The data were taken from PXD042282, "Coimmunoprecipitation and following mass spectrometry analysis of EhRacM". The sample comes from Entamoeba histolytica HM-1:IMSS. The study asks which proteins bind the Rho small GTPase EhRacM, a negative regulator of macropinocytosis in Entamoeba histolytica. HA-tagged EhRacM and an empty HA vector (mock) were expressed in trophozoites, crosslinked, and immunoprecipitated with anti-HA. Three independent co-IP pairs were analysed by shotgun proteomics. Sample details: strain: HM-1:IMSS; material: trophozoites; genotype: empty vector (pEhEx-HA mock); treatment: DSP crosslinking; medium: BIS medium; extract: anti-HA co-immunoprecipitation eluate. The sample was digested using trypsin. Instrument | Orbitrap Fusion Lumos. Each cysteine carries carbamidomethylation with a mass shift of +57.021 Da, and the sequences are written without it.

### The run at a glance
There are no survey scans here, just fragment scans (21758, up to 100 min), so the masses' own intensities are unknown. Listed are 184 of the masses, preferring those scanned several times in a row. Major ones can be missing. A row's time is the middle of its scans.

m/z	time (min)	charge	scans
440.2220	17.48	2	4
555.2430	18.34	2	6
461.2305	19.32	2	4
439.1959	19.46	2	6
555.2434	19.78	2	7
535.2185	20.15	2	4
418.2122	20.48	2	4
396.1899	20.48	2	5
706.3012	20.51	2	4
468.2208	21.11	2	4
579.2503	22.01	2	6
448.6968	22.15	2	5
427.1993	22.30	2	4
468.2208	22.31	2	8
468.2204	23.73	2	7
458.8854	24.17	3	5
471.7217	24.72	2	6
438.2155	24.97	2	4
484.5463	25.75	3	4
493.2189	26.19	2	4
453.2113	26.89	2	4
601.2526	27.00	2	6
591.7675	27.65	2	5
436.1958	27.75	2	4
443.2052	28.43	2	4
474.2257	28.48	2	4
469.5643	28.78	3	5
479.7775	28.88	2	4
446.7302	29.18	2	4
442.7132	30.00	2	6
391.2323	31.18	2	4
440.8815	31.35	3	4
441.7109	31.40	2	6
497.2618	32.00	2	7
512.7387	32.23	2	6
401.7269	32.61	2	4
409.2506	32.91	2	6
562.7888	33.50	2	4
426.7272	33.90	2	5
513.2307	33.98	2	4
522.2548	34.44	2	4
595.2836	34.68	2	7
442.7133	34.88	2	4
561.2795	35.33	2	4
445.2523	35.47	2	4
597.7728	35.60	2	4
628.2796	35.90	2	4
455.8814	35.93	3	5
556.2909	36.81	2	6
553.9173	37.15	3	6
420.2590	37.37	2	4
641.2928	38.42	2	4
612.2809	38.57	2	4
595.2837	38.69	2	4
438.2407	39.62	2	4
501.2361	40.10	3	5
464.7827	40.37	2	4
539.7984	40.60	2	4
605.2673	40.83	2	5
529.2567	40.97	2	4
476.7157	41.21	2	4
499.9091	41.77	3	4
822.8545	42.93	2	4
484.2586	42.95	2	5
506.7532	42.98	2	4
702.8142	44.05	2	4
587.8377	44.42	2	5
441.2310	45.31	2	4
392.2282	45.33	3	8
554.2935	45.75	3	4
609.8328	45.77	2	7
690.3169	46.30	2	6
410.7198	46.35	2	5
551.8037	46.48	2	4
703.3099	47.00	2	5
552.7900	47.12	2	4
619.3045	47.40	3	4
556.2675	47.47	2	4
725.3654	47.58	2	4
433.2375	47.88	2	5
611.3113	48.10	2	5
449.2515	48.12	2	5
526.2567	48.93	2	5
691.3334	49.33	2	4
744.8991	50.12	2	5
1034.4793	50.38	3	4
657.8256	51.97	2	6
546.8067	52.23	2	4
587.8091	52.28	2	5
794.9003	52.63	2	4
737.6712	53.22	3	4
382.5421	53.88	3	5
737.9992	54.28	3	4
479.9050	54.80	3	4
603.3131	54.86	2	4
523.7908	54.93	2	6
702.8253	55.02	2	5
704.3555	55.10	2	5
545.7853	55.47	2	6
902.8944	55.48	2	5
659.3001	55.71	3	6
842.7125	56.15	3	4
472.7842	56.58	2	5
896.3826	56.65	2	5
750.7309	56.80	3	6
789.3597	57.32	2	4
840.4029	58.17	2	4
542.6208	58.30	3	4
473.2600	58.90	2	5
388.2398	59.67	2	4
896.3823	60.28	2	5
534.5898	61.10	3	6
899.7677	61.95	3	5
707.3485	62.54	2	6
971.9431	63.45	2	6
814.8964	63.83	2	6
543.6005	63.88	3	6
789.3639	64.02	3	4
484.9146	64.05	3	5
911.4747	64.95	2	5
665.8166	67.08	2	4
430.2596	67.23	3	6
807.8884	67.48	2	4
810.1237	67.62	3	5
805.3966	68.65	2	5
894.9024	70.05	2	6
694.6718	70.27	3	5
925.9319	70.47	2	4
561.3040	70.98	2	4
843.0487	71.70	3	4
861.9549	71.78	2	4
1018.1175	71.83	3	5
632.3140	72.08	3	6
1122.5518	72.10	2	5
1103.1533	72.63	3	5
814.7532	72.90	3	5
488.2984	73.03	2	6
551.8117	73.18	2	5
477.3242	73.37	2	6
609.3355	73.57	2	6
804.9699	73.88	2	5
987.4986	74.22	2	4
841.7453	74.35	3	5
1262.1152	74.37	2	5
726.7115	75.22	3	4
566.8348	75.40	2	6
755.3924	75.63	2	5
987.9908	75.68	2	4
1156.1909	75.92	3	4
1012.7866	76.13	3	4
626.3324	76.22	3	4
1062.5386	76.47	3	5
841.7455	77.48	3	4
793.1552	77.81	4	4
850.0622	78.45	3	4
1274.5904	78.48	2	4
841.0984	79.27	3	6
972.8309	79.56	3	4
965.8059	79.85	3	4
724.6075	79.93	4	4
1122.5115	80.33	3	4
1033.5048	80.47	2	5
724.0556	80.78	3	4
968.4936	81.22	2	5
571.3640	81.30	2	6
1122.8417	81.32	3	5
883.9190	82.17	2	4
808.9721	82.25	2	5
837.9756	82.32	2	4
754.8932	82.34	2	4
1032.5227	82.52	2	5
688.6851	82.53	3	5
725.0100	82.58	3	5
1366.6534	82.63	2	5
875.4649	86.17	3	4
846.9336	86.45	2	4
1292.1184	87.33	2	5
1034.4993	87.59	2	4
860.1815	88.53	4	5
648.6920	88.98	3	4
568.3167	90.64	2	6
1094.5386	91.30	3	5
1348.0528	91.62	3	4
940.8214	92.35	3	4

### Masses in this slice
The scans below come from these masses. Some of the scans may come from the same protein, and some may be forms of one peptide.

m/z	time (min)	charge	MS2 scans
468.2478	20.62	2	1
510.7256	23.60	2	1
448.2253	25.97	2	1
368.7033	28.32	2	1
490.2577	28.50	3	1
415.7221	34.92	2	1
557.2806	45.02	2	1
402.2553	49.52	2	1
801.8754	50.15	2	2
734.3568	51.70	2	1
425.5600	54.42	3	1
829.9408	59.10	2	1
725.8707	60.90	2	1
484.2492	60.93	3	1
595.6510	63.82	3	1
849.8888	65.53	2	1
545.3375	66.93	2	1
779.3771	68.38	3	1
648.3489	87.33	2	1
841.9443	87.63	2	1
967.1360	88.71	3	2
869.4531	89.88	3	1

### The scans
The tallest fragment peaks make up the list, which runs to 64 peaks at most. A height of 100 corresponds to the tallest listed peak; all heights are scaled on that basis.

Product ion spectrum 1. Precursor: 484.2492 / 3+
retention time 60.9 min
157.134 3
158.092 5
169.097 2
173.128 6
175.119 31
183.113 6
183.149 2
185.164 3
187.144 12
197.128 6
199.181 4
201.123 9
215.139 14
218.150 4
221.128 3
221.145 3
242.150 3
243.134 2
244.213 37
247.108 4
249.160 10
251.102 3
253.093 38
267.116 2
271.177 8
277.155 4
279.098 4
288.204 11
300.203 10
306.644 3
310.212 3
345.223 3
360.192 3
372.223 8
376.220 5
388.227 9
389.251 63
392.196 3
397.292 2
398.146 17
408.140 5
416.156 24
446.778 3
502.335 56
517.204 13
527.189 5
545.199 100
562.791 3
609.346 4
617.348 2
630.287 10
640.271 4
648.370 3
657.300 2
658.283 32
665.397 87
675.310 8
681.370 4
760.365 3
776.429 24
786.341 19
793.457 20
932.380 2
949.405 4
Fragment assignments: 175.119: y1 +R; 288.204: y2 +L; 389.251: y3 +T; 502.335: y4 +I; 665.397: y5 +Y; 793.457: y6 +Q; 253.093: b2 +HD; 416.156: b3 +Y; 545.199: b4 +E; 658.283: b5 +I; 786.341: b6 +Q; 949.405: b7 +Y; 158.092: y1-NH3; 271.177: y2-NH3; 372.223: y3-NH3; 648.370: y5-NH3; 776.429: y6-NH3; 388.227: y6-H2O^2+; 398.146: b3-H2O; 527.189: b4-H2O; 640.271: b5-H2O; 932.380: b7-NH3; 517.204: a4; 630.287: a5; 187.144: int. IT-CO; 197.128: int. IT-H2O; 215.139: int. IT; 242.150: int. IQ; 243.134: int. EI; 249.160: int. YI-CO; 251.102: int. DY-CO; 277.155: int. YI; 279.098: int. DY; 408.140: int. DYE
Leading candidate: HDYEIQYITLR
How sure: 0.99
Protein: Adaptor protein (AP) family protein (EHI_013040, B1N2V8)

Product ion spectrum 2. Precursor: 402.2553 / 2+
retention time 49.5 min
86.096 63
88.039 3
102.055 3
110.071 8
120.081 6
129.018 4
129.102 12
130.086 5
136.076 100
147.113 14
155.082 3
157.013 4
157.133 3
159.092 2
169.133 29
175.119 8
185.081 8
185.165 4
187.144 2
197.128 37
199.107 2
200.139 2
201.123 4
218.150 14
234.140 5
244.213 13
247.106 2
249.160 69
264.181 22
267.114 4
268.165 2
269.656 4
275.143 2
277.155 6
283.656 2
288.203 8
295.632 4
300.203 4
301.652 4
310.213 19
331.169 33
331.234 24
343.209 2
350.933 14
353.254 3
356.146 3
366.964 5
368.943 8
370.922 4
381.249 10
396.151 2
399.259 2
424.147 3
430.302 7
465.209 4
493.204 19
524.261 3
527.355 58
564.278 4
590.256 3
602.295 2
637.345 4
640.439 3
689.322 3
Fragment assignments: 147.113: y1 +K; 218.150: y2 +A; 331.234: y3 +I; 430.302: y4 +V; 527.355: y5 +P; 264.181: y5^2+; 640.439: y6 +L; 277.155: b2 +YL; 129.102: y1-H2O; 130.086: y1-NH3; 200.139: y2-H2O; 201.123: y2-NH3; 249.160: a2; 169.133: int. PV-CO; 197.128: int. PV; 310.213: int. LPV; 381.249: int. PVIA; 86.096: imm. L/I; 136.076: imm. Y
Leading candidate: YLPVIAK
How sure: 0.99
Protein: Adaptor protein (AP) family protein (EHI_013040, B1N2V8)

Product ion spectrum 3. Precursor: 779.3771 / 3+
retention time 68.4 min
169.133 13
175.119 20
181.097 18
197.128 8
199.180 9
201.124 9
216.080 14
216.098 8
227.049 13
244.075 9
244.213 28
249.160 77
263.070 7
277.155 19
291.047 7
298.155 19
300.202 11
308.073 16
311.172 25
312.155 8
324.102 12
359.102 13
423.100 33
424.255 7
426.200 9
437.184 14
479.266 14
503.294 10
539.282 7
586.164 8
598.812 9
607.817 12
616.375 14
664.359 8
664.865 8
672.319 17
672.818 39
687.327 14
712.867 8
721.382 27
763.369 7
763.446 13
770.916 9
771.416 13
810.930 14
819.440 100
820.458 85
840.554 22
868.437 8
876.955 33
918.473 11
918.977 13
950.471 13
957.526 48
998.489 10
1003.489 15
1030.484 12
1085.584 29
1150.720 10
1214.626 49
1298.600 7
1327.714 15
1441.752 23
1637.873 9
Fragment assignments: 175.119: y1 +R; 503.294: y4 +NTL; 616.375: y5 +L; 763.446: y6 +F; 957.526: y8 +HG; 479.266: y8^2+; 1085.584: y9 +Q; 1214.626: y10 +E; 607.817: y10^2+; 1327.714: y11 +I; 664.359: y11^2+; 1441.752: y12 +N; 721.382: y12^2+; 770.916: y13^2+ +V; 1637.873: y14 +P; 819.440: y14^2+; 876.955: y15^2+ +D; 950.471: y16^2+ +M(ox); 1030.484: y17^2+ +C; 687.327: y17^3+; 277.155: b2 +LY; 437.184: b3 +C; 598.812: y10-H2O^2+; 712.867: y12-NH3^2+; 810.930: y14-NH3^2+; 868.437: y15-NH3^2+; 918.473: y16-CH4SO^2+; 998.489: y17-CH4SO^2+; 249.160: a2; 169.133: int. PV-CO; 197.128: int. PV; 216.098: int. NT; 263.070: int. M(ox)D; 308.073: int. CM(ox); 311.172: int. PVN; 312.155: int. DPV; 324.102: int. YC; 423.100: int. CM(ox)D; 424.255: int. PVNI; 426.200: int. DPVN; 586.164: int. YCM(ox)D; 664.865: y11^2+ isotope; 771.416: y13^2+ isotope; 918.977: y16-CH4SO^2+ isotope
Leading candidate: LYCM(ox)DPVNIEQHGFLNTLR
How sure: 0.99
Protein: Adaptor protein (AP) family protein (EHI_013040, B1N2V8)

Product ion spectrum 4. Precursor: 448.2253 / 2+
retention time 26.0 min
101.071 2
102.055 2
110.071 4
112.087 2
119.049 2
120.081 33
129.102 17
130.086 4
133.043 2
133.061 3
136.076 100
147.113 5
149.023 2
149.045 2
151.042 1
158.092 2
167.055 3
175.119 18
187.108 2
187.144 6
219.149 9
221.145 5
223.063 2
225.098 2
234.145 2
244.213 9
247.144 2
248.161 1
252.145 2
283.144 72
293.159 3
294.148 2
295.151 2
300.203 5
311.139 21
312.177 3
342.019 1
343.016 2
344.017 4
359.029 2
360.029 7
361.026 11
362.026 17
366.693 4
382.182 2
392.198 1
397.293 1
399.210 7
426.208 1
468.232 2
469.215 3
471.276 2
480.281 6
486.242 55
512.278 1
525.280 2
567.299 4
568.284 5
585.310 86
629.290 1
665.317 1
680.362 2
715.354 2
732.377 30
Fragment assignments: 175.119: y1 +R; 312.177: y2 +H; 399.210: y3 +S; 486.242: y4 +S; 585.310: y5 +V; 293.159: y5^2+; 732.377: y6 +F; 366.693: y6^2+; 311.139: b2 +YF; 158.092: y1-NH3; 295.151: y2-NH3; 382.182: y3-NH3; 468.232: y4-H2O; 469.215: y4-NH3; 567.299: y5-H2O; 568.284: y5-NH3; 715.354: y6-NH3; 392.198: b3-H2O; 283.144: a2; 187.108: int. VS; 219.149: int. FV-CO; 225.098: int. SH; 247.144: int. FV; 110.071: imm. H; 112.087: imm. R-NH3; 120.081: imm. F; 136.076: imm. Y
Leading candidate: YFVSSHR
How sure: 0.99
Protein: Adaptor protein (AP) family protein (EHI_013040, B1N2V8)

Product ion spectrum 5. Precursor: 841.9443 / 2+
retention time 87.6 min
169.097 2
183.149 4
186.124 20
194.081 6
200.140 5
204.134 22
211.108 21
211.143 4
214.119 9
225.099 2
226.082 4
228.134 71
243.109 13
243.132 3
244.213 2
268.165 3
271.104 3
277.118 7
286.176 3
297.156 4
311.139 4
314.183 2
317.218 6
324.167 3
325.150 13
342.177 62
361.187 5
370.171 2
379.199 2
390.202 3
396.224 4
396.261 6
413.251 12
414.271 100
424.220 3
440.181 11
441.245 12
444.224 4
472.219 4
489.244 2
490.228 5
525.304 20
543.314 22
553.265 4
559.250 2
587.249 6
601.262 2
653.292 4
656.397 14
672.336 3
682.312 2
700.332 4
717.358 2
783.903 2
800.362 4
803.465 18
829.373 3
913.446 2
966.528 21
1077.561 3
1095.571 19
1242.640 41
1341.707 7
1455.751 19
Fragment assignments: 204.134: y2 +GK; 317.218: y3 +L; 414.271: y4 +P; 543.314: y5 +E; 656.397: y6 +I; 803.465: y7 +F; 966.528: y8 +Y; 1095.571: y9 +E; 1242.640: y10 +F; 1341.707: y11 +V; 1455.751: y12 +N; 228.134: b2 +VQ; 342.177: b3 +N; 441.245: b4 +V; 717.358: b6 +FE; 186.124: y2-H2O; 396.261: y4-H2O; 525.304: y5-H2O; 1077.561: y9-H2O; 211.108: b2-NH3; 324.167: b3-H2O; 325.150: b3-NH3; 424.220: b4-NH3; 700.332: b6-NH3; 200.140: a2; 314.183: a3; 413.251: a4; 183.149: int. PL-CO; 211.143: int. PL; 214.119: int. NV; 243.109: int. QN; 243.132: int. IE; 268.165: int. PLG; 277.118: int. FE; 311.139: int. YF; 361.187: int. NVF; 390.202: int. FIE; 440.181: int. FEY; 489.244: int. QNVF; 490.228: int. NVFE; 553.265: int. EYFI; 587.249: int. FEYF
Leading candidate: VQNVFEYFIEPLGK
How sure: 0.99
Protein: Adaptor protein (AP) family protein (EHI_013040, B1N2V8)

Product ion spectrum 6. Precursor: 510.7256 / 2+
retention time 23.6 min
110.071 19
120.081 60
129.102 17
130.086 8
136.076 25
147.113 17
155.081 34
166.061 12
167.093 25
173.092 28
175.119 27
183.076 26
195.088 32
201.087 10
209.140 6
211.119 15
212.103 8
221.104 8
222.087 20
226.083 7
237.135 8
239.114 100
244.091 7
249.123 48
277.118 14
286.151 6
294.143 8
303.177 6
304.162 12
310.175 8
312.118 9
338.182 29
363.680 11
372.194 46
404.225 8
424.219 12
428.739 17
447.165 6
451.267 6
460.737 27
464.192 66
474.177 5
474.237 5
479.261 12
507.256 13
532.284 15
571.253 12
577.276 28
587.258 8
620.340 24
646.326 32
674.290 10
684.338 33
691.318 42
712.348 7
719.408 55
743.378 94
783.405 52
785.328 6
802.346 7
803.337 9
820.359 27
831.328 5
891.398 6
Fragment assignments: 175.119: y1 +R; 304.162: y2 +E; 464.192: y3 +C; 577.276: y4 +I; 691.318: y5 +N; 820.359: y6 +E; 891.398: y7 +A; 201.087: b2 +EA; 286.151: y2-H2O; 447.165: y3-NH3; 674.290: y5-NH3; 802.346: y6-H2O; 803.337: y6-NH3; 183.076: b2-H2O; 312.118: b3-H2O; 173.092: a2
Leading candidate: EAENICER
How sure: 0.99
Protein: Adaptor protein (AP) family protein (EHI_013040, B1N2V8)
Likely also present: THVIM(ox)NYK, 2+, precursor 511.26. Ions: 147.113: y1; 239.114: b2; 310.175: y2; 338.182: b3; 424.219: y3; 451.267: b4; 571.253: y4; 684.338: y5; 712.348: b6; 783.405: y6

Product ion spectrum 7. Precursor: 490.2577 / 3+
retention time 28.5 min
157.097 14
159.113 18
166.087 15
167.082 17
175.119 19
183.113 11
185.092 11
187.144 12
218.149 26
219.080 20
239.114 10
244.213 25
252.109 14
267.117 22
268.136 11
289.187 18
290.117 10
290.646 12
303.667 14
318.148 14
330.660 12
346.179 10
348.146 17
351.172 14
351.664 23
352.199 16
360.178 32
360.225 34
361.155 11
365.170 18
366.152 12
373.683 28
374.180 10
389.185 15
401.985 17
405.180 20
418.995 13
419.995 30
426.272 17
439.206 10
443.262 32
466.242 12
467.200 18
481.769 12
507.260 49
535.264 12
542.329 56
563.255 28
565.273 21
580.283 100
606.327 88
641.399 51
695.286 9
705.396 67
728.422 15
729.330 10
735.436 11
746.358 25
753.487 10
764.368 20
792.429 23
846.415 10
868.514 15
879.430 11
Fragment assignments: 218.149: y2 +AK; 289.187: y3 +A; 360.225: y4 +A; 507.260: y5 +M(ox); 606.327: y6 +V; 303.667: y6^2+; 705.396: y7 +V; 792.429: y8 +S; 352.199: b3 +LTH; 466.242: b4 +N; 580.283: b5 +N; 290.646: b5^2+; 764.368: b7 +PS; 443.262: y5-CH4SO; 542.329: y6-CH4SO; 641.399: y7-CH4SO; 563.255: b5-NH3; 330.660: b6-NH3^2+; 746.358: b7-H2O; 373.683: b7-H2O^2+; 846.415: b8-NH3; 187.144: a2; 157.097: int. PS-CO; 167.082: int. PS-H2O; 185.092: int. PS; 219.080: int. M(ox)A; 239.114: int. TH; 252.109: int. HN; 290.117: int. M(ox)AA; 318.148: int. VM(ox)A; 346.179: int. VVM(ox); 361.155: int. M(ox)AAA; 366.152: int. HNN; 389.185: int. VM(ox)AA; 467.200: int. THNN
Leading candidate: LTHNNPSVVM(ox)AAAK
How sure: 0.99
Protein: Adaptor protein (AP) family protein (EHI_013040, B1N2V8)

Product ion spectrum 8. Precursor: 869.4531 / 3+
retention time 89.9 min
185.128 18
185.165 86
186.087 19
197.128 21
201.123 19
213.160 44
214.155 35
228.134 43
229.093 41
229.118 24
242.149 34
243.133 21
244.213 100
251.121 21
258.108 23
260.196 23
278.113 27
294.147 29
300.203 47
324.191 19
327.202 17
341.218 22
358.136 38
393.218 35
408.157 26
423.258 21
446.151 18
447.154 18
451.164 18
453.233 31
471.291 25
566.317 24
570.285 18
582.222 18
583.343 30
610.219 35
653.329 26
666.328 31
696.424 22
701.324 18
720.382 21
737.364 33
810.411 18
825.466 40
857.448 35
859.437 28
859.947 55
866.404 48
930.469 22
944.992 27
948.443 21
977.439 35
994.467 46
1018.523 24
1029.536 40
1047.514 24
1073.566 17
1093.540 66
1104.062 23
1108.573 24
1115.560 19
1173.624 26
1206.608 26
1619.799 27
Fragment assignments: 294.147: y2 +M(ox)K; 393.218: y3 +V; 666.328: y5 +CI; 737.364: y6 +A; 866.404: y7 +E; 994.467: y8 +Q; 1093.540: y9 +V; 1206.608: y10 +I; 242.149: b2 +QL; 341.218: b3 +V; 583.343: b5 +EL; 696.424: b6 +I; 825.466: b7 +E; 930.469: y8-CH4SO; 977.439: y8-NH3; 1029.536: y9-CH4SO; 324.191: b3-NH3; 453.233: b4-NH3; 566.317: b5-NH3; 214.155: a2
Leading candidate: QLVELIELGQNYIVQEACIVM(ox)K
How sure: 0.90
Protein: Adaptor protein (AP) family protein (EHI_013040, B1N2V8)
Likely also present: VINNEFGIVEGLM(ox)TTIHATTATQK, 3+, precursor 868.78. Ions: 213.160: b2; 327.202: b3; 570.285: b5; 720.382: y7; 857.448: y8

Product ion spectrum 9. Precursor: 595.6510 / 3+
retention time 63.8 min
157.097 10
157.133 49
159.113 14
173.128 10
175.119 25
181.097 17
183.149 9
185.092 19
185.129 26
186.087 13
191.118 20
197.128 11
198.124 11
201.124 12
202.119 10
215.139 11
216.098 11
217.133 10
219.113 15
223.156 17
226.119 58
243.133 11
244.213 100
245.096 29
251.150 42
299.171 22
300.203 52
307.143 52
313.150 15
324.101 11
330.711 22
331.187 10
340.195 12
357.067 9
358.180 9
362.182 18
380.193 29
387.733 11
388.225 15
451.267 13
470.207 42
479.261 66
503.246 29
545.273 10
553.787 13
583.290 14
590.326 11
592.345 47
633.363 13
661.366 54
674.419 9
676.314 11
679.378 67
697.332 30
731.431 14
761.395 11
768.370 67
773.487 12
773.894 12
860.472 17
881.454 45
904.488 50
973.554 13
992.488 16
Fragment assignments: 307.143: y2 +CK; 470.207: y3 +Y; 583.290: y4 +I; 697.332: y5 +N; 768.370: y6 +A; 881.454: y7 +I; 553.787: y9^2+ +PQ; 251.150: b2 +HL; 380.193: b3 +E; 479.261: b4 +V; 592.345: b5 +I; 679.378: b6 +S; 340.195: b6^2+; 904.488: b8 +PQ; 992.488: y8-NH3; 545.273: y9-NH3^2+; 362.182: b3-H2O; 661.366: b6-H2O; 331.187: b6-H2O^2+; 223.156: a2; 451.267: a4; 157.097: int. SP-CO; 157.133: int. IA-CO; 173.128: int. IS-CO; 185.092: int. SP; 185.129: int. IA; 186.087: int. AN; 198.124: int. PQ-CO; 201.124: int. IS; 215.139: int. LE-CO; 226.119: int. PQ; 243.133: int. LE; 299.171: int. IAN; 313.150: int. SPQ; 324.101: int. YC
Leading candidate: HLEVISPQIANIYCK
How sure: 0.99
Protein: Adaptor protein (AP) family protein (EHI_013040, B1N2V8)

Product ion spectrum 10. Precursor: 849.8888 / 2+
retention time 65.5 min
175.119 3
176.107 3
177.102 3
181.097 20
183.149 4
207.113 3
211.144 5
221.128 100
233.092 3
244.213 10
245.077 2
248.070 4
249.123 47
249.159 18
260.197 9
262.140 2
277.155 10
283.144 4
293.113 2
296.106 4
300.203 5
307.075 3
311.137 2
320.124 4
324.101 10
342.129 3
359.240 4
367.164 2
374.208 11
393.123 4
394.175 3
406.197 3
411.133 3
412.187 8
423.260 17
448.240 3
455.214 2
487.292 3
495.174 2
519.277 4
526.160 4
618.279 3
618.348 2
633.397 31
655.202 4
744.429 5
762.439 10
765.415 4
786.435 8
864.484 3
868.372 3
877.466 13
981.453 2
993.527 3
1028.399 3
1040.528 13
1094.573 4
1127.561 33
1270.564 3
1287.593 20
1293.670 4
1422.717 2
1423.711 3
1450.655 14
Fragment assignments: 260.197: y2 +IK; 423.260: y3 +Y; 633.397: y5 +PI; 762.439: y6 +E; 877.466: y7 +D; 1040.528: y8 +Y; 1127.561: y9 +S; 1287.593: y10 +C; 1450.655: y11 +Y; 249.123: b2 +TF; 412.187: b3 +Y; 744.429: y6-H2O; 1270.564: y10-NH3; 394.175: b3-H2O; 221.128: a2; 183.149: int. PI-CO; 211.144: int. PI; 245.077: int. DE; 248.070: int. CS; 249.159: int. IY-CO; 277.155: int. IY; 283.144: int. FY-CO; 296.106: int. YC-CO; 311.137: int. FY; 324.101: int. YC; 342.129: int. DEP; 374.208: int. PIY; 393.123: int. YCS-H2O; 411.133: int. YCS; 455.214: int. DEPI; 487.292: int. PIYI; 495.174: int. SYDE; 526.160: int. CSYD
Leading candidate: TFYCSYDEPIYIK
How sure: 0.99
Protein: Adaptor protein (AP) family protein (EHI_013040, B1N2V8)

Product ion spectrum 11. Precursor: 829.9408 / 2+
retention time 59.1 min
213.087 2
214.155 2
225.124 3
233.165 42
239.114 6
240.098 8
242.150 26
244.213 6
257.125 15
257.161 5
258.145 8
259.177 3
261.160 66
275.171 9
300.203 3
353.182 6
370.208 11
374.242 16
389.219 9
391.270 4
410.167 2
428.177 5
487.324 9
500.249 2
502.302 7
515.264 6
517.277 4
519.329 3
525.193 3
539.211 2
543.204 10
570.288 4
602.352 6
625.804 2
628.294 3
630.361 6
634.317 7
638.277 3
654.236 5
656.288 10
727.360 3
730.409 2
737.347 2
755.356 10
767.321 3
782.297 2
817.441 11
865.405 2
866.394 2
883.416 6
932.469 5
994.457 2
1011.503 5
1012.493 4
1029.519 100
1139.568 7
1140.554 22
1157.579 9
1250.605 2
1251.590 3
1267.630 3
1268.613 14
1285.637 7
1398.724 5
Fragment assignments: 275.171: y2 +QK; 487.324: y4 +LV; 602.352: y5 +D; 730.409: y6 +Q; 817.441: y7 +S; 932.469: y8 +D; 1029.519: y9 +P; 515.264: y9^2+; 1157.579: y10 +Q; 1398.724: y12 +IQ; 261.160: b2 +LF; 374.242: b3 +I; 502.302: b4 +Q; 630.361: b5 +Q; 1285.637: b11; 257.161: y2-H2O; 258.145: y2-NH3; 1011.503: y9-H2O; 1012.493: y9-NH3; 1139.568: y10-H2O; 1140.554: y10-NH3; 570.288: y10-H2O^2+; 634.317: y11-H2O^2+; 1267.630: b11-H2O; 1268.613: b11-NH3; 233.165: a2; 213.087: int. PD; 214.155: int. IQ-CO; 242.150: int. IQ; 257.125: int. QQ; 370.208: int. IQQ; 389.219: int. FIQ; 428.177: int. QPDS; 517.277: int. FIQQ; 543.204: int. PDSQD; 656.288: int. PDSQDL
Leading candidate: LFIQQPDSQDLVQK
How sure: 0.99
Protein: Adaptor protein (AP) family protein (EHI_013040, B1N2V8)

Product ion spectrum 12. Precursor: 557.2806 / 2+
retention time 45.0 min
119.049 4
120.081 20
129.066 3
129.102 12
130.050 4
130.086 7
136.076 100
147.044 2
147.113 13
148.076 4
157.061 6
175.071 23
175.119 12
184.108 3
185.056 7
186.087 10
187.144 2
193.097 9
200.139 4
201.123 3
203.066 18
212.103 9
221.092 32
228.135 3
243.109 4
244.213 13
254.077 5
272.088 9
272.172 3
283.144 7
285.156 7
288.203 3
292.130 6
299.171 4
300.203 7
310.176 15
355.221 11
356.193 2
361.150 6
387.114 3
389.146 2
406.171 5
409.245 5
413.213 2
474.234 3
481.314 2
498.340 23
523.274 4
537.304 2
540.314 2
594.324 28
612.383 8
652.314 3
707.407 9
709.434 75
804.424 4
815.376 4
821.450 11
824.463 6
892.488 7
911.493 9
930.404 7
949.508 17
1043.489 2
Fragment assignments: 175.119: y1 +R; 288.203: y2 +I; 498.340: y4 +PL; 612.383: y5 +N; 709.434: y6 +P; 355.221: y6^2+; 824.463: y7 +D; 911.493: y8 +S; 203.066: b2 +DS; 481.314: y4-NH3; 185.056: b2-H2O; 272.088: b3-H2O; 387.114: b4-H2O; 175.071: a2
Leading candidate: DSSDPNPLIR
How sure: 0.99
Protein: Adaptor protein (AP) family protein (EHI_013040, B1N2V8)
Likely also present: YGANIGQVYK, 2+, precursor 556.79. Ions: 147.113: y1; 221.092: b2; 292.130: b3; 310.176: y2; 406.171: b4; 409.245: y3; 537.304: y4; 594.324: y5; 707.407: y6; 821.450: y7; 892.488: y8; 949.508: y9

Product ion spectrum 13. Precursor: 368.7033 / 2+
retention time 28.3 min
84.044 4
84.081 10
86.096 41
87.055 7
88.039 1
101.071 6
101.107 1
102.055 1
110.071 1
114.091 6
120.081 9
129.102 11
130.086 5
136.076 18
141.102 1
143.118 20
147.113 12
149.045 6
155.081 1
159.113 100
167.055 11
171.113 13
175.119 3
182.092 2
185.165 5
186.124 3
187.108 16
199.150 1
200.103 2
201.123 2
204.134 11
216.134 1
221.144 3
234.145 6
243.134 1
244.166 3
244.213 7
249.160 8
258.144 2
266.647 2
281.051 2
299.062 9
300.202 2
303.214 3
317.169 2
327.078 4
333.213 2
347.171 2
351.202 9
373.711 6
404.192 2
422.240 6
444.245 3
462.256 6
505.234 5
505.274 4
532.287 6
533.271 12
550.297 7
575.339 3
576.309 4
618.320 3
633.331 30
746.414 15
Fragment assignments: 147.113: y1 +K; 204.134: y2 +G; 351.202: y3 +F; 422.240: y4 +A; 550.297: y5 +Q; 187.108: b2 +SV; 533.271: b5 +QAF; 129.102: y1-H2O; 130.086: y1-NH3; 186.124: y2-H2O; 159.113: a2; 505.274: a5; 347.171: int. QAF; 404.192: int. QAFG; 84.044: imm. Q-NH3; 84.081: imm. K-NH3; 101.071: imm. Q; 101.107: imm. K; 120.081: imm. F
Leading candidate: SVQAFGK
How sure: 0.99
Protein: Adaptor protein (AP) family protein (EHI_013040, B1N2V8)

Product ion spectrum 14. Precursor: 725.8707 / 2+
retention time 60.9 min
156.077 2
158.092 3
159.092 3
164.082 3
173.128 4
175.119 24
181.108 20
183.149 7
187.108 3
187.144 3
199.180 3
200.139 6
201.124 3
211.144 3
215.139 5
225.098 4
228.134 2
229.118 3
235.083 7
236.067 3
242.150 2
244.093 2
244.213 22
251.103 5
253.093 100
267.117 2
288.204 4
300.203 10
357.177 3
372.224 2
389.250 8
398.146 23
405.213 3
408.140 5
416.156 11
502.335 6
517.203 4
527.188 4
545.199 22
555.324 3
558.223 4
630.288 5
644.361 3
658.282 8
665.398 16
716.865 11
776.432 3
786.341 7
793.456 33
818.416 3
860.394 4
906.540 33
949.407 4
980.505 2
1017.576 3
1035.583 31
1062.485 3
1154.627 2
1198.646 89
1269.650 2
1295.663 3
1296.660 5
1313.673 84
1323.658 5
Same neutral mass as scan 1, at another charge and at about the same time. Shared peaks include that scan's b6, b7, y1, y2, y3, y4, y5 and y6.
Fragment assignments: 175.119: y1 +R; 288.204: y2 +L; 389.250: y3 +T; 502.335: y4 +I; 665.398: y5 +Y; 793.456: y6 +Q; 906.540: y7 +I; 1035.583: y8 +E; 1198.646: y9 +Y; 1313.673: y10 +D; 253.093: b2 +HD; 416.156: b3 +Y; 545.199: b4 +E; 658.282: b5 +I; 786.341: b6 +Q; 949.407: b7 +Y; 1062.485: b8 +I; 158.092: y1-NH3; 372.224: y3-NH3; 776.432: y6-NH3; 1017.576: y8-H2O; 1295.663: y10-H2O; 235.083: b2-H2O; 398.146: b3-H2O; 527.188: b4-H2O; 225.098: a2; 517.203: a4; 630.288: a5; 716.865: precursor-H2O^2+; 187.144: int. IT-CO; 215.139: int. IT; 242.150: int. IQ; 405.213: int. IQY; 408.140: int. DYE; 1296.660: y10-H2O isotope
Leading candidate: HDYEIQYITLR
How sure: 0.99
Protein: Adaptor protein (AP) family protein (EHI_013040, B1N2V8)

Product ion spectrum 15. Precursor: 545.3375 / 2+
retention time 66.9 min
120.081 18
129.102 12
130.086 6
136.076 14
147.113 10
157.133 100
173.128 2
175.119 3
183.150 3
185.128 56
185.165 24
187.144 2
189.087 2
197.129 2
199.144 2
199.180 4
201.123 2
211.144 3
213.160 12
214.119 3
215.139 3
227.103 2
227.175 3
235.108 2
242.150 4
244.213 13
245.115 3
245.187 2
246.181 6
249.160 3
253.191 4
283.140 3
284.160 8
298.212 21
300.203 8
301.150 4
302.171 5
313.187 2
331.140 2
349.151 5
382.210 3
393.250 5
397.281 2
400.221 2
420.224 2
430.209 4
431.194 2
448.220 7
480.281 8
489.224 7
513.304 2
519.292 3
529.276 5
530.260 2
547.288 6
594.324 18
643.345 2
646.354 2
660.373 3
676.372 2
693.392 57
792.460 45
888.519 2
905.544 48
Fragment assignments: 147.113: y1 +K; 246.181: y2 +V; 393.250: y3 +F; 480.281: y4 +S; 594.324: y5 +N; 693.392: y6 +V; 792.460: y7 +V; 905.544: y8 +L; 185.128: b2 +AI; 298.212: b3 +L; 397.281: b4 +V; 129.102: y1-H2O; 130.086: y1-NH3; 676.372: y6-NH3; 888.519: y8-NH3; 157.133: a2; 185.165: int. LV-CO; 199.144: int. VV; 199.180: int. IL-CO; 213.160: int. LV; 214.119: int. VN; 227.175: int. IL; 235.108: int. SF; 283.140: int. VNS-H2O; 301.150: int. VNS; 313.187: int. VVN; 331.140: int. NSF-H2O; 349.151: int. NSF; 400.221: int. VVNS; 448.220: int. VNSF; 120.081: imm. F
Leading candidate: AILVVNSFVK
How sure: 0.99
Protein: Adaptor protein (AP) family protein (EHI_013040, B1N2V8)

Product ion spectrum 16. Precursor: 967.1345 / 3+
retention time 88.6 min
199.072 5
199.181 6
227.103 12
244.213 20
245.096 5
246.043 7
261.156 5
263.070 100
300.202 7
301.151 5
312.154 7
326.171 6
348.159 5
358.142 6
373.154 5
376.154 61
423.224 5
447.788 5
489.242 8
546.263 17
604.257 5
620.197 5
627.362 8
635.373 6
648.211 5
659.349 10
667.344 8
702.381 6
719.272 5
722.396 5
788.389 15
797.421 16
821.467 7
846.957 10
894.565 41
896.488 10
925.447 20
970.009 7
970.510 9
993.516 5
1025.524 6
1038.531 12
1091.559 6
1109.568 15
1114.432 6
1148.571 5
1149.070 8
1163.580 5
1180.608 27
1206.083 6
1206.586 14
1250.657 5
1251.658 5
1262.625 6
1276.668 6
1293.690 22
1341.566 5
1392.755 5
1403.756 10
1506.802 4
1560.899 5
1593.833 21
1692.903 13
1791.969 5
Fragment assignments: 261.156: y3 +GGK; 546.263: y6 +GNN; 659.349: y7 +I; 788.389: y8 +E; 925.447: y9 +H; 1038.531: y10 +L; 1109.568: y11 +A; 1180.608: y12 +A; 1293.690: y13 +I; 1392.755: y14 +V; 1506.802: y15 +N; 1593.833: y16 +S; 797.421: y16^2+; 1692.903: y17 +V; 846.957: y17^2+; 1791.969: y18 +V; 896.488: y18^2+; 970.009: y19^2+ +M(ox); 1148.571: y22^2+ +DNQ; 1262.625: y24^2+ +LD; 263.070: b2 +DM(ox); 376.154: b3 +L; 489.242: b4 +L; 1206.083: b22^2+; 1091.559: y11-H2O; 1163.580: y12-NH3; 1276.668: y13-NH3; 1025.524: y20-NH3^2+; 199.072: b2-CH4SO; 312.154: b3-CH4SO; 358.142: b3-H2O; 348.159: a3; 301.151: int. VSN; 970.510: y19^2+ isotope; 1149.070: y22^2+ isotope; 1206.586: b22^2+ isotope
Leading candidate: DM(ox)LLDDNQM(ox)VVSNVIAALHEIGNNGGK
How sure: 0.99
Protein: Adaptor protein (AP) family protein (EHI_013040, B1N2V8)

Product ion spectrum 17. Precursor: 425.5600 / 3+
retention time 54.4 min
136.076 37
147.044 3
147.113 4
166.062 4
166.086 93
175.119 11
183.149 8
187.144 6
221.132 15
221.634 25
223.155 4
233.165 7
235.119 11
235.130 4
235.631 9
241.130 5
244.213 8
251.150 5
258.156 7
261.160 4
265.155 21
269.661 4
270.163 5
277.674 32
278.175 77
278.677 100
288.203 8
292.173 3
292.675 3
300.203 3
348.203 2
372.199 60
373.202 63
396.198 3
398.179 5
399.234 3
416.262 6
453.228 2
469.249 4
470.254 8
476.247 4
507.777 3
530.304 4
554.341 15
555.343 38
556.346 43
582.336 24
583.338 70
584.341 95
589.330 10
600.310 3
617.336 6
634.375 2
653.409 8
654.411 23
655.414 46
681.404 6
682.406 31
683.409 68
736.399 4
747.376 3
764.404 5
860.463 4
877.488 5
Fragment assignments: 175.119: y1 +R; 288.203: y2 +L; 416.262: y3 +Q; 530.304: y4 +N; 617.336: y5 +S; 764.404: y6 +F; 877.488: y7 +L; 507.777: y8^2+ +H; 398.179: b3 +YPH; 399.234: y3-NH3; 600.310: y5-NH3; 747.376: y6-NH3; 860.463: y7-NH3; 136.076: imm. Y
Leading candidate: YPHLFSNQLR
How sure: 0.90
Protein: Adaptor protein (AP) family protein (EHI_013040, B1N2V8)

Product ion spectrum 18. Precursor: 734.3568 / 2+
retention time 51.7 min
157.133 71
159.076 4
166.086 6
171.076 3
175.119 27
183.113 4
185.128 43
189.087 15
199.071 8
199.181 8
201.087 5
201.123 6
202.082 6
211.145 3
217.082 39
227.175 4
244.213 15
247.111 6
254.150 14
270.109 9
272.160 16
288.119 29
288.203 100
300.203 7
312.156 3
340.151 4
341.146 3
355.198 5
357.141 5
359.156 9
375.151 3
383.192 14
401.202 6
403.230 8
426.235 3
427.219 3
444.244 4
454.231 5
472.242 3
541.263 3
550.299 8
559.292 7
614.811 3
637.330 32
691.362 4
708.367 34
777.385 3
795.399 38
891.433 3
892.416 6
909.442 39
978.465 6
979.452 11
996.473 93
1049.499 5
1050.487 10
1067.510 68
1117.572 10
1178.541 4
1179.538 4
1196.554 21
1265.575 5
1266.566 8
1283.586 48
Fragment assignments: 175.119: y1 +R; 288.203: y2 +I; 403.230: y3 +D; 550.299: y4 +F; 637.330: y5 +S; 708.367: y6 +A; 795.399: y7 +S; 909.442: y8 +N; 996.473: y9 +S; 1067.510: y10 +A; 1196.554: y11 +E; 1283.586: y12 +S; 185.128: b2 +AL; 272.160: b3 +S; 401.202: b4 +E; 472.242: b5 +A; 777.385: y7-H2O; 891.433: y8-H2O; 892.416: y8-NH3; 978.465: y9-H2O; 979.452: y9-NH3; 1049.499: y10-H2O; 1050.487: y10-NH3; 1178.541: y11-H2O; 1179.538: y11-NH3; 1265.575: y12-H2O; 1266.566: y12-NH3; 254.150: b3-H2O; 383.192: b4-H2O; 454.231: b5-H2O; 541.263: b6-H2O; 157.133: a2; 444.244: a5; 159.076: int. AS; 183.113: int. LS-H2O; 189.087: int. SE-CO; 199.071: int. SE-H2O; 201.087: int. EA; 201.123: int. LS; 202.082: int. SN; 217.082: int. SE; 270.109: int. SEA-H2O; 288.119: int. SEA; 375.151: int. SEAS
Leading candidate: ALSEASNSASFDIR
How sure: 0.99
Protein: Adaptor protein (AP) family protein (EHI_013040, B1N2V8)

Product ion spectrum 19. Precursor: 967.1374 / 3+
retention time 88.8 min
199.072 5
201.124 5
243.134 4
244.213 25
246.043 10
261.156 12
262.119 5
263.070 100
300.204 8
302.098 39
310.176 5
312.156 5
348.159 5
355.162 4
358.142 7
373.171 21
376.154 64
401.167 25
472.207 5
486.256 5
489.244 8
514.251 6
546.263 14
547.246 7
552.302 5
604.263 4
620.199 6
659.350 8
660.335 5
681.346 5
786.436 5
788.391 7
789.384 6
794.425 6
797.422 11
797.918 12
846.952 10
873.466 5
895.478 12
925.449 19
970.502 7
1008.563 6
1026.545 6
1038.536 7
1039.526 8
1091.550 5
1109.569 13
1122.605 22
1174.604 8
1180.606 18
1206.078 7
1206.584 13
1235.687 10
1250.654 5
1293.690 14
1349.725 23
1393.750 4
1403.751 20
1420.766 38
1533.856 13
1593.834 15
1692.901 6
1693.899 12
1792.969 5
Same precursor as scan 16 and at about the same time. Shared peaks include scan 16's y10, y11, y12, y13, y16, y16^2+, y17 and y17^2+.
Fragment assignments: 261.156: y3 +GGK; 546.263: y6 +GNN; 659.350: y7 +I; 788.391: y8 +E; 925.449: y9 +H; 1038.536: y10 +L; 1109.569: y11 +A; 1180.606: y12 +A; 1293.690: y13 +I; 1593.834: y16 +SNV; 797.422: y16^2+; 1692.901: y17 +V; 846.952: y17^2+; 263.070: b2 +DM(ox); 376.154: b3 +L; 604.263: b5 +LD; 1206.078: b22^2+; 1091.550: y11-H2O; 199.072: b2-CH4SO; 312.156: b3-CH4SO; 358.142: b3-H2O; 348.159: a3; 243.134: int. EI; 797.918: y16^2+ isotope; 1206.584: b22^2+ isotope; 1693.899: y17 isotope
Leading candidate: DM(ox)LLDDNQM(ox)VVSNVIAALHEIGNNGGK
How sure: 0.99
Protein: Adaptor protein (AP) family protein (EHI_013040, B1N2V8)
Likely also present: ADDVIANLNLTLEELYK, 2+, precursor 967.51. Ions: 302.098: b3; 310.176: y2; 401.167: b4; 514.251: b5; 552.302: y4; 681.346: y5; 794.425: y6; 895.478: y7; 1008.563: y8; 1122.605: y9; 1235.687: y10; 1349.725: y11; 1420.766: y12; 1533.856: y13

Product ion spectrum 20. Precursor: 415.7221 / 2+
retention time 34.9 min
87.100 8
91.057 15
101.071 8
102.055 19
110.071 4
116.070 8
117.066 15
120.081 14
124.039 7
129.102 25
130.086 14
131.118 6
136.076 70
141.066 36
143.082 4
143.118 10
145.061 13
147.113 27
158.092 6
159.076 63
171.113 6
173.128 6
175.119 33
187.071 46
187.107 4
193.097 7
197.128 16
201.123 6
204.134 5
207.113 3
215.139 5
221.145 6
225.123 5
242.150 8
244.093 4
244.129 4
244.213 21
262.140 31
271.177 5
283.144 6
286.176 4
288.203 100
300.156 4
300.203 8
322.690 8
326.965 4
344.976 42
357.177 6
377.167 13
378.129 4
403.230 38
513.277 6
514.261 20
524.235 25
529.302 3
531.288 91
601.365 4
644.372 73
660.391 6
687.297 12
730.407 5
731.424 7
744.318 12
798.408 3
Fragment assignments: 175.119: y1 +R; 288.203: y2 +L; 403.230: y3 +D; 531.288: y4 +Q; 644.372: y5 +I; 322.690: y5^2+; 187.071: b2 +GE; 300.156: b3 +I; 158.092: y1-NH3; 271.177: y2-NH3; 513.277: y4-H2O; 514.261: y4-NH3; 159.076: a2; 242.150: int. IQ; 244.093: int. QD; 357.177: int. IQD; 101.071: imm. Q; 102.055: imm. E
Leading candidate: GEIQDLR
How sure: 0.98
Protein: Adaptor protein (AP) family protein (EHI_013040, B1N2V8)

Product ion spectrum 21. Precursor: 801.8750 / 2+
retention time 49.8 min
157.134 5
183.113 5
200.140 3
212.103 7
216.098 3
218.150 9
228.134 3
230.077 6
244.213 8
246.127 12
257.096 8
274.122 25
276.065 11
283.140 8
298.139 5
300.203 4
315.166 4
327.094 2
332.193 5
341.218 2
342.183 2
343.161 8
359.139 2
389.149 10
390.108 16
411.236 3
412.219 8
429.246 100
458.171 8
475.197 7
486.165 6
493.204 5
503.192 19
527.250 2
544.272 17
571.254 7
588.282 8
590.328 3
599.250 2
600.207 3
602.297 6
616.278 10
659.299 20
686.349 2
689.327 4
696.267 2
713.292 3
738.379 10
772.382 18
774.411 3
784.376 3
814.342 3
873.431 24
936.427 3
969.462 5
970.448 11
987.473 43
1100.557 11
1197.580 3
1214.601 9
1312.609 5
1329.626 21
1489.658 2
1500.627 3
Fragment assignments: 218.150: y2 +AK; 332.193: y3 +N; 429.246: y4 +P; 544.272: y5 +D; 659.299: y6 +D; 772.382: y7 +L; 873.431: y8 +T; 987.473: y9 +N; 1100.557: y10 +L; 1214.601: y11 +N; 1329.626: y12 +D; 1489.658: y13 +C; 274.122: b2 +LC; 389.149: b3 +D; 503.192: b4 +N; 616.278: b5 +L; 200.140: y2-H2O; 315.166: y3-NH3; 411.236: y4-H2O; 412.219: y4-NH3; 527.250: y5-NH3; 969.462: y9-H2O; 970.448: y9-NH3; 1197.580: y11-NH3; 1312.609: y12-NH3; 486.165: b4-NH3; 599.250: b5-NH3; 713.292: b6-NH3; 814.342: b7-NH3; 246.127: a2; 475.197: a4; 588.282: a5; 212.103: int. PN; 216.098: int. NT; 228.134: int. NL; 230.077: int. DN; 276.065: int. CD; 283.140: int. PNA; 343.161: int. DNL; 390.108: int. CDN
Leading candidate: LCDNLNTLDDPNAK
How sure: 0.99
Protein: Adaptor protein (AP) family protein (EHI_013040, B1N2V8)

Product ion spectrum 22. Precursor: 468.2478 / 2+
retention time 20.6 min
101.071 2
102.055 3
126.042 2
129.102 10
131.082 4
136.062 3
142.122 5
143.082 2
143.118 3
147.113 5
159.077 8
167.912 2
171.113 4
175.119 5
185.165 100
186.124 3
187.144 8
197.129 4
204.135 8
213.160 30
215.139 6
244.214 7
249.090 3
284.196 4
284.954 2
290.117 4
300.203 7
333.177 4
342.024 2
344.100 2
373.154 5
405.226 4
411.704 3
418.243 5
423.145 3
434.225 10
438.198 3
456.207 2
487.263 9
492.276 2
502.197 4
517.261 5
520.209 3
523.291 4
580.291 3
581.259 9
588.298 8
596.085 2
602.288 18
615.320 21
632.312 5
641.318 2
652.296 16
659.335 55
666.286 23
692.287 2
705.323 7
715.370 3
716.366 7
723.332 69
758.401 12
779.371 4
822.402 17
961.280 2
Fragment assignments: 147.113: y1 +K; 204.135: y2 +G; 333.177: y3 +E; 434.225: y4 +T; 581.259: y5 +M(ox); 652.296: y6 +A; 723.332: y7 +A; 822.402: y8 +V; 411.704: y8^2+; 213.160: b2 +IV; 284.196: b3 +A; 129.102: y1-H2O; 186.124: y2-H2O; 517.261: y5-CH4SO; 588.298: y6-CH4SO; 659.335: y7-CH4SO; 705.323: y7-H2O; 758.401: y8-CH4SO; 185.165: a2; 143.082: int. AA; 143.118: int. VA-CO; 171.113: int. VA; 249.090: int. M(ox)T; 290.117: int. AAM(ox); 102.055: imm. E
Leading candidate: IVAAM(ox)TEGK
How sure: 0.99
Protein: Adaptor protein (AP) family protein (EHI_013040, B1N2V8)

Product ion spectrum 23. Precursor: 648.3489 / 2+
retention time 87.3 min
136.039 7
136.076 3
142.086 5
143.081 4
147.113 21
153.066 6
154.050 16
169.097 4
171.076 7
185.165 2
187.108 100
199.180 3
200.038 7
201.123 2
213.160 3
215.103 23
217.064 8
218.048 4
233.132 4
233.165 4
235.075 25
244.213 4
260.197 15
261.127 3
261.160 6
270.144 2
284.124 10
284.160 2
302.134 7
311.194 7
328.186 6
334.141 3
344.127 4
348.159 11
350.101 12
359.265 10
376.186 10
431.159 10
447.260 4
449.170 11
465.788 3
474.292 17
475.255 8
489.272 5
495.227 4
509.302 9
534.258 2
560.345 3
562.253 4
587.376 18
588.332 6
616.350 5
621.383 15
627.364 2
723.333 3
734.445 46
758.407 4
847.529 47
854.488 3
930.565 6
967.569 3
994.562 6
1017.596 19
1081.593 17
Fragment assignments: 147.113: y1 +K; 260.197: y2 +L; 359.265: y3 +V; 474.292: y4 +D; 587.376: y5 +I; 734.445: y6 +F; 847.529: y7 +L; 994.562: y8 +M(ox); 1081.593: y9 +S; 215.103: b2 +DV; 302.134: b3 +S; 449.170: b4 +M(ox); 562.253: b5 +L; 930.565: y8-CH4SO; 489.272: y8-NH3^2+; 1017.596: y9-CH4SO; 284.124: b3-H2O; 431.159: b4-H2O; 758.407: b7-CH4SO; 187.108: a2; 534.258: a5; 616.350: precursor-CH4SO^2+; 185.165: int. VL-CO; 213.160: int. VL; 217.064: int. SM(ox)-H2O; 233.132: int. M(ox)L-CO; 233.165: int. LF-CO; 235.075: int. SM(ox); 261.127: int. M(ox)L; 261.160: int. LF; 328.186: int. IDV; 334.141: int. VSM(ox); 348.159: int. SM(ox)L; 376.186: int. FID; 475.255: int. FIDV; 495.227: int. SM(ox)LF
Leading candidate: DVSM(ox)LFIDVLK
How sure: 0.99
Protein: Adaptor protein (AP) family protein (EHI_013040, B1N2V8)

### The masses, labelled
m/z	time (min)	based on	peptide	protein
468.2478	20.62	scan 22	IVAAM(ox)TEGK	Adaptor protein (AP) family protein (B1N2V8)
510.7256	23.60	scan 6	EAENICER	Adaptor protein (AP) family protein (B1N2V8)
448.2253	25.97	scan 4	YFVSSHR	Adaptor protein (AP) family protein (B1N2V8)
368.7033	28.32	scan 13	SVQAFGK	Adaptor protein (AP) family protein (B1N2V8)
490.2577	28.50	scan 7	LTHNNPSVVM(ox)AAAK	Adaptor protein (AP) family protein (B1N2V8)
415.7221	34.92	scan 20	GEIQDLR	Adaptor protein (AP) family protein (B1N2V8)
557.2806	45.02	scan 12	DSSDPNPLIR	Adaptor protein (AP) family protein (B1N2V8)
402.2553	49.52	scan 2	YLPVIAK	Adaptor protein (AP) family protein (B1N2V8)
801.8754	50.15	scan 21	LCDNLNTLDDPNAK	Adaptor protein (AP) family protein (B1N2V8)
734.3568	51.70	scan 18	ALSEASNSASFDIR	Adaptor protein (AP) family protein (B1N2V8)
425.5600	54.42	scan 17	YPHLFSNQLR	Adaptor protein (AP) family protein (B1N2V8)
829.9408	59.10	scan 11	LFIQQPDSQDLVQK	Adaptor protein (AP) family protein (B1N2V8)
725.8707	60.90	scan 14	HDYEIQYITLR	Adaptor protein (AP) family protein (B1N2V8)
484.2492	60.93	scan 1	HDYEIQYITLR	Adaptor protein (AP) family protein (B1N2V8)
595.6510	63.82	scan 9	HLEVISPQIANIYCK	Adaptor protein (AP) family protein (B1N2V8)
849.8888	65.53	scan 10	TFYCSYDEPIYIK	Adaptor protein (AP) family protein (B1N2V8)
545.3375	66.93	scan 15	AILVVNSFVK	Adaptor protein (AP) family protein (B1N2V8)
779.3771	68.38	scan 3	LYCM(ox)DPVNIEQHGFLNTLR	Adaptor protein (AP) family protein (B1N2V8)
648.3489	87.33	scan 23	DVSM(ox)LFIDVLK	Adaptor protein (AP) family protein (B1N2V8)
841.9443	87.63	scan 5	VQNVFEYFIEPLGK	Adaptor protein (AP) family protein (B1N2V8)
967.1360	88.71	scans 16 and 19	DM(ox)LLDDNQM(ox)VVSNVIAALHEIGNNGGK	Adaptor protein (AP) family protein (B1N2V8)
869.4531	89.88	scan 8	QLVELIELGQNYIVQEACIVM(ox)K	Adaptor protein (AP) family protein (B1N2V8)

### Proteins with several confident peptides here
- Scans 1, 2, 3, 4, 5, 6, 7, 8, 9, 10, 11, 12, 13, 14, 15, 16, 17, 18, 19, 20, 21, 22 and 23: 21 peptides of Adaptor protein (AP) family protein (EHI_013040, B1N2V8). These scans cover residues 4-17, 35-54, 82-101, 113-126, 146-191, 232-239, 244-257, 262-276, 293-303, 312-334, 372-378, 393-414, 424-444 and 490-517 of its 1091 residues.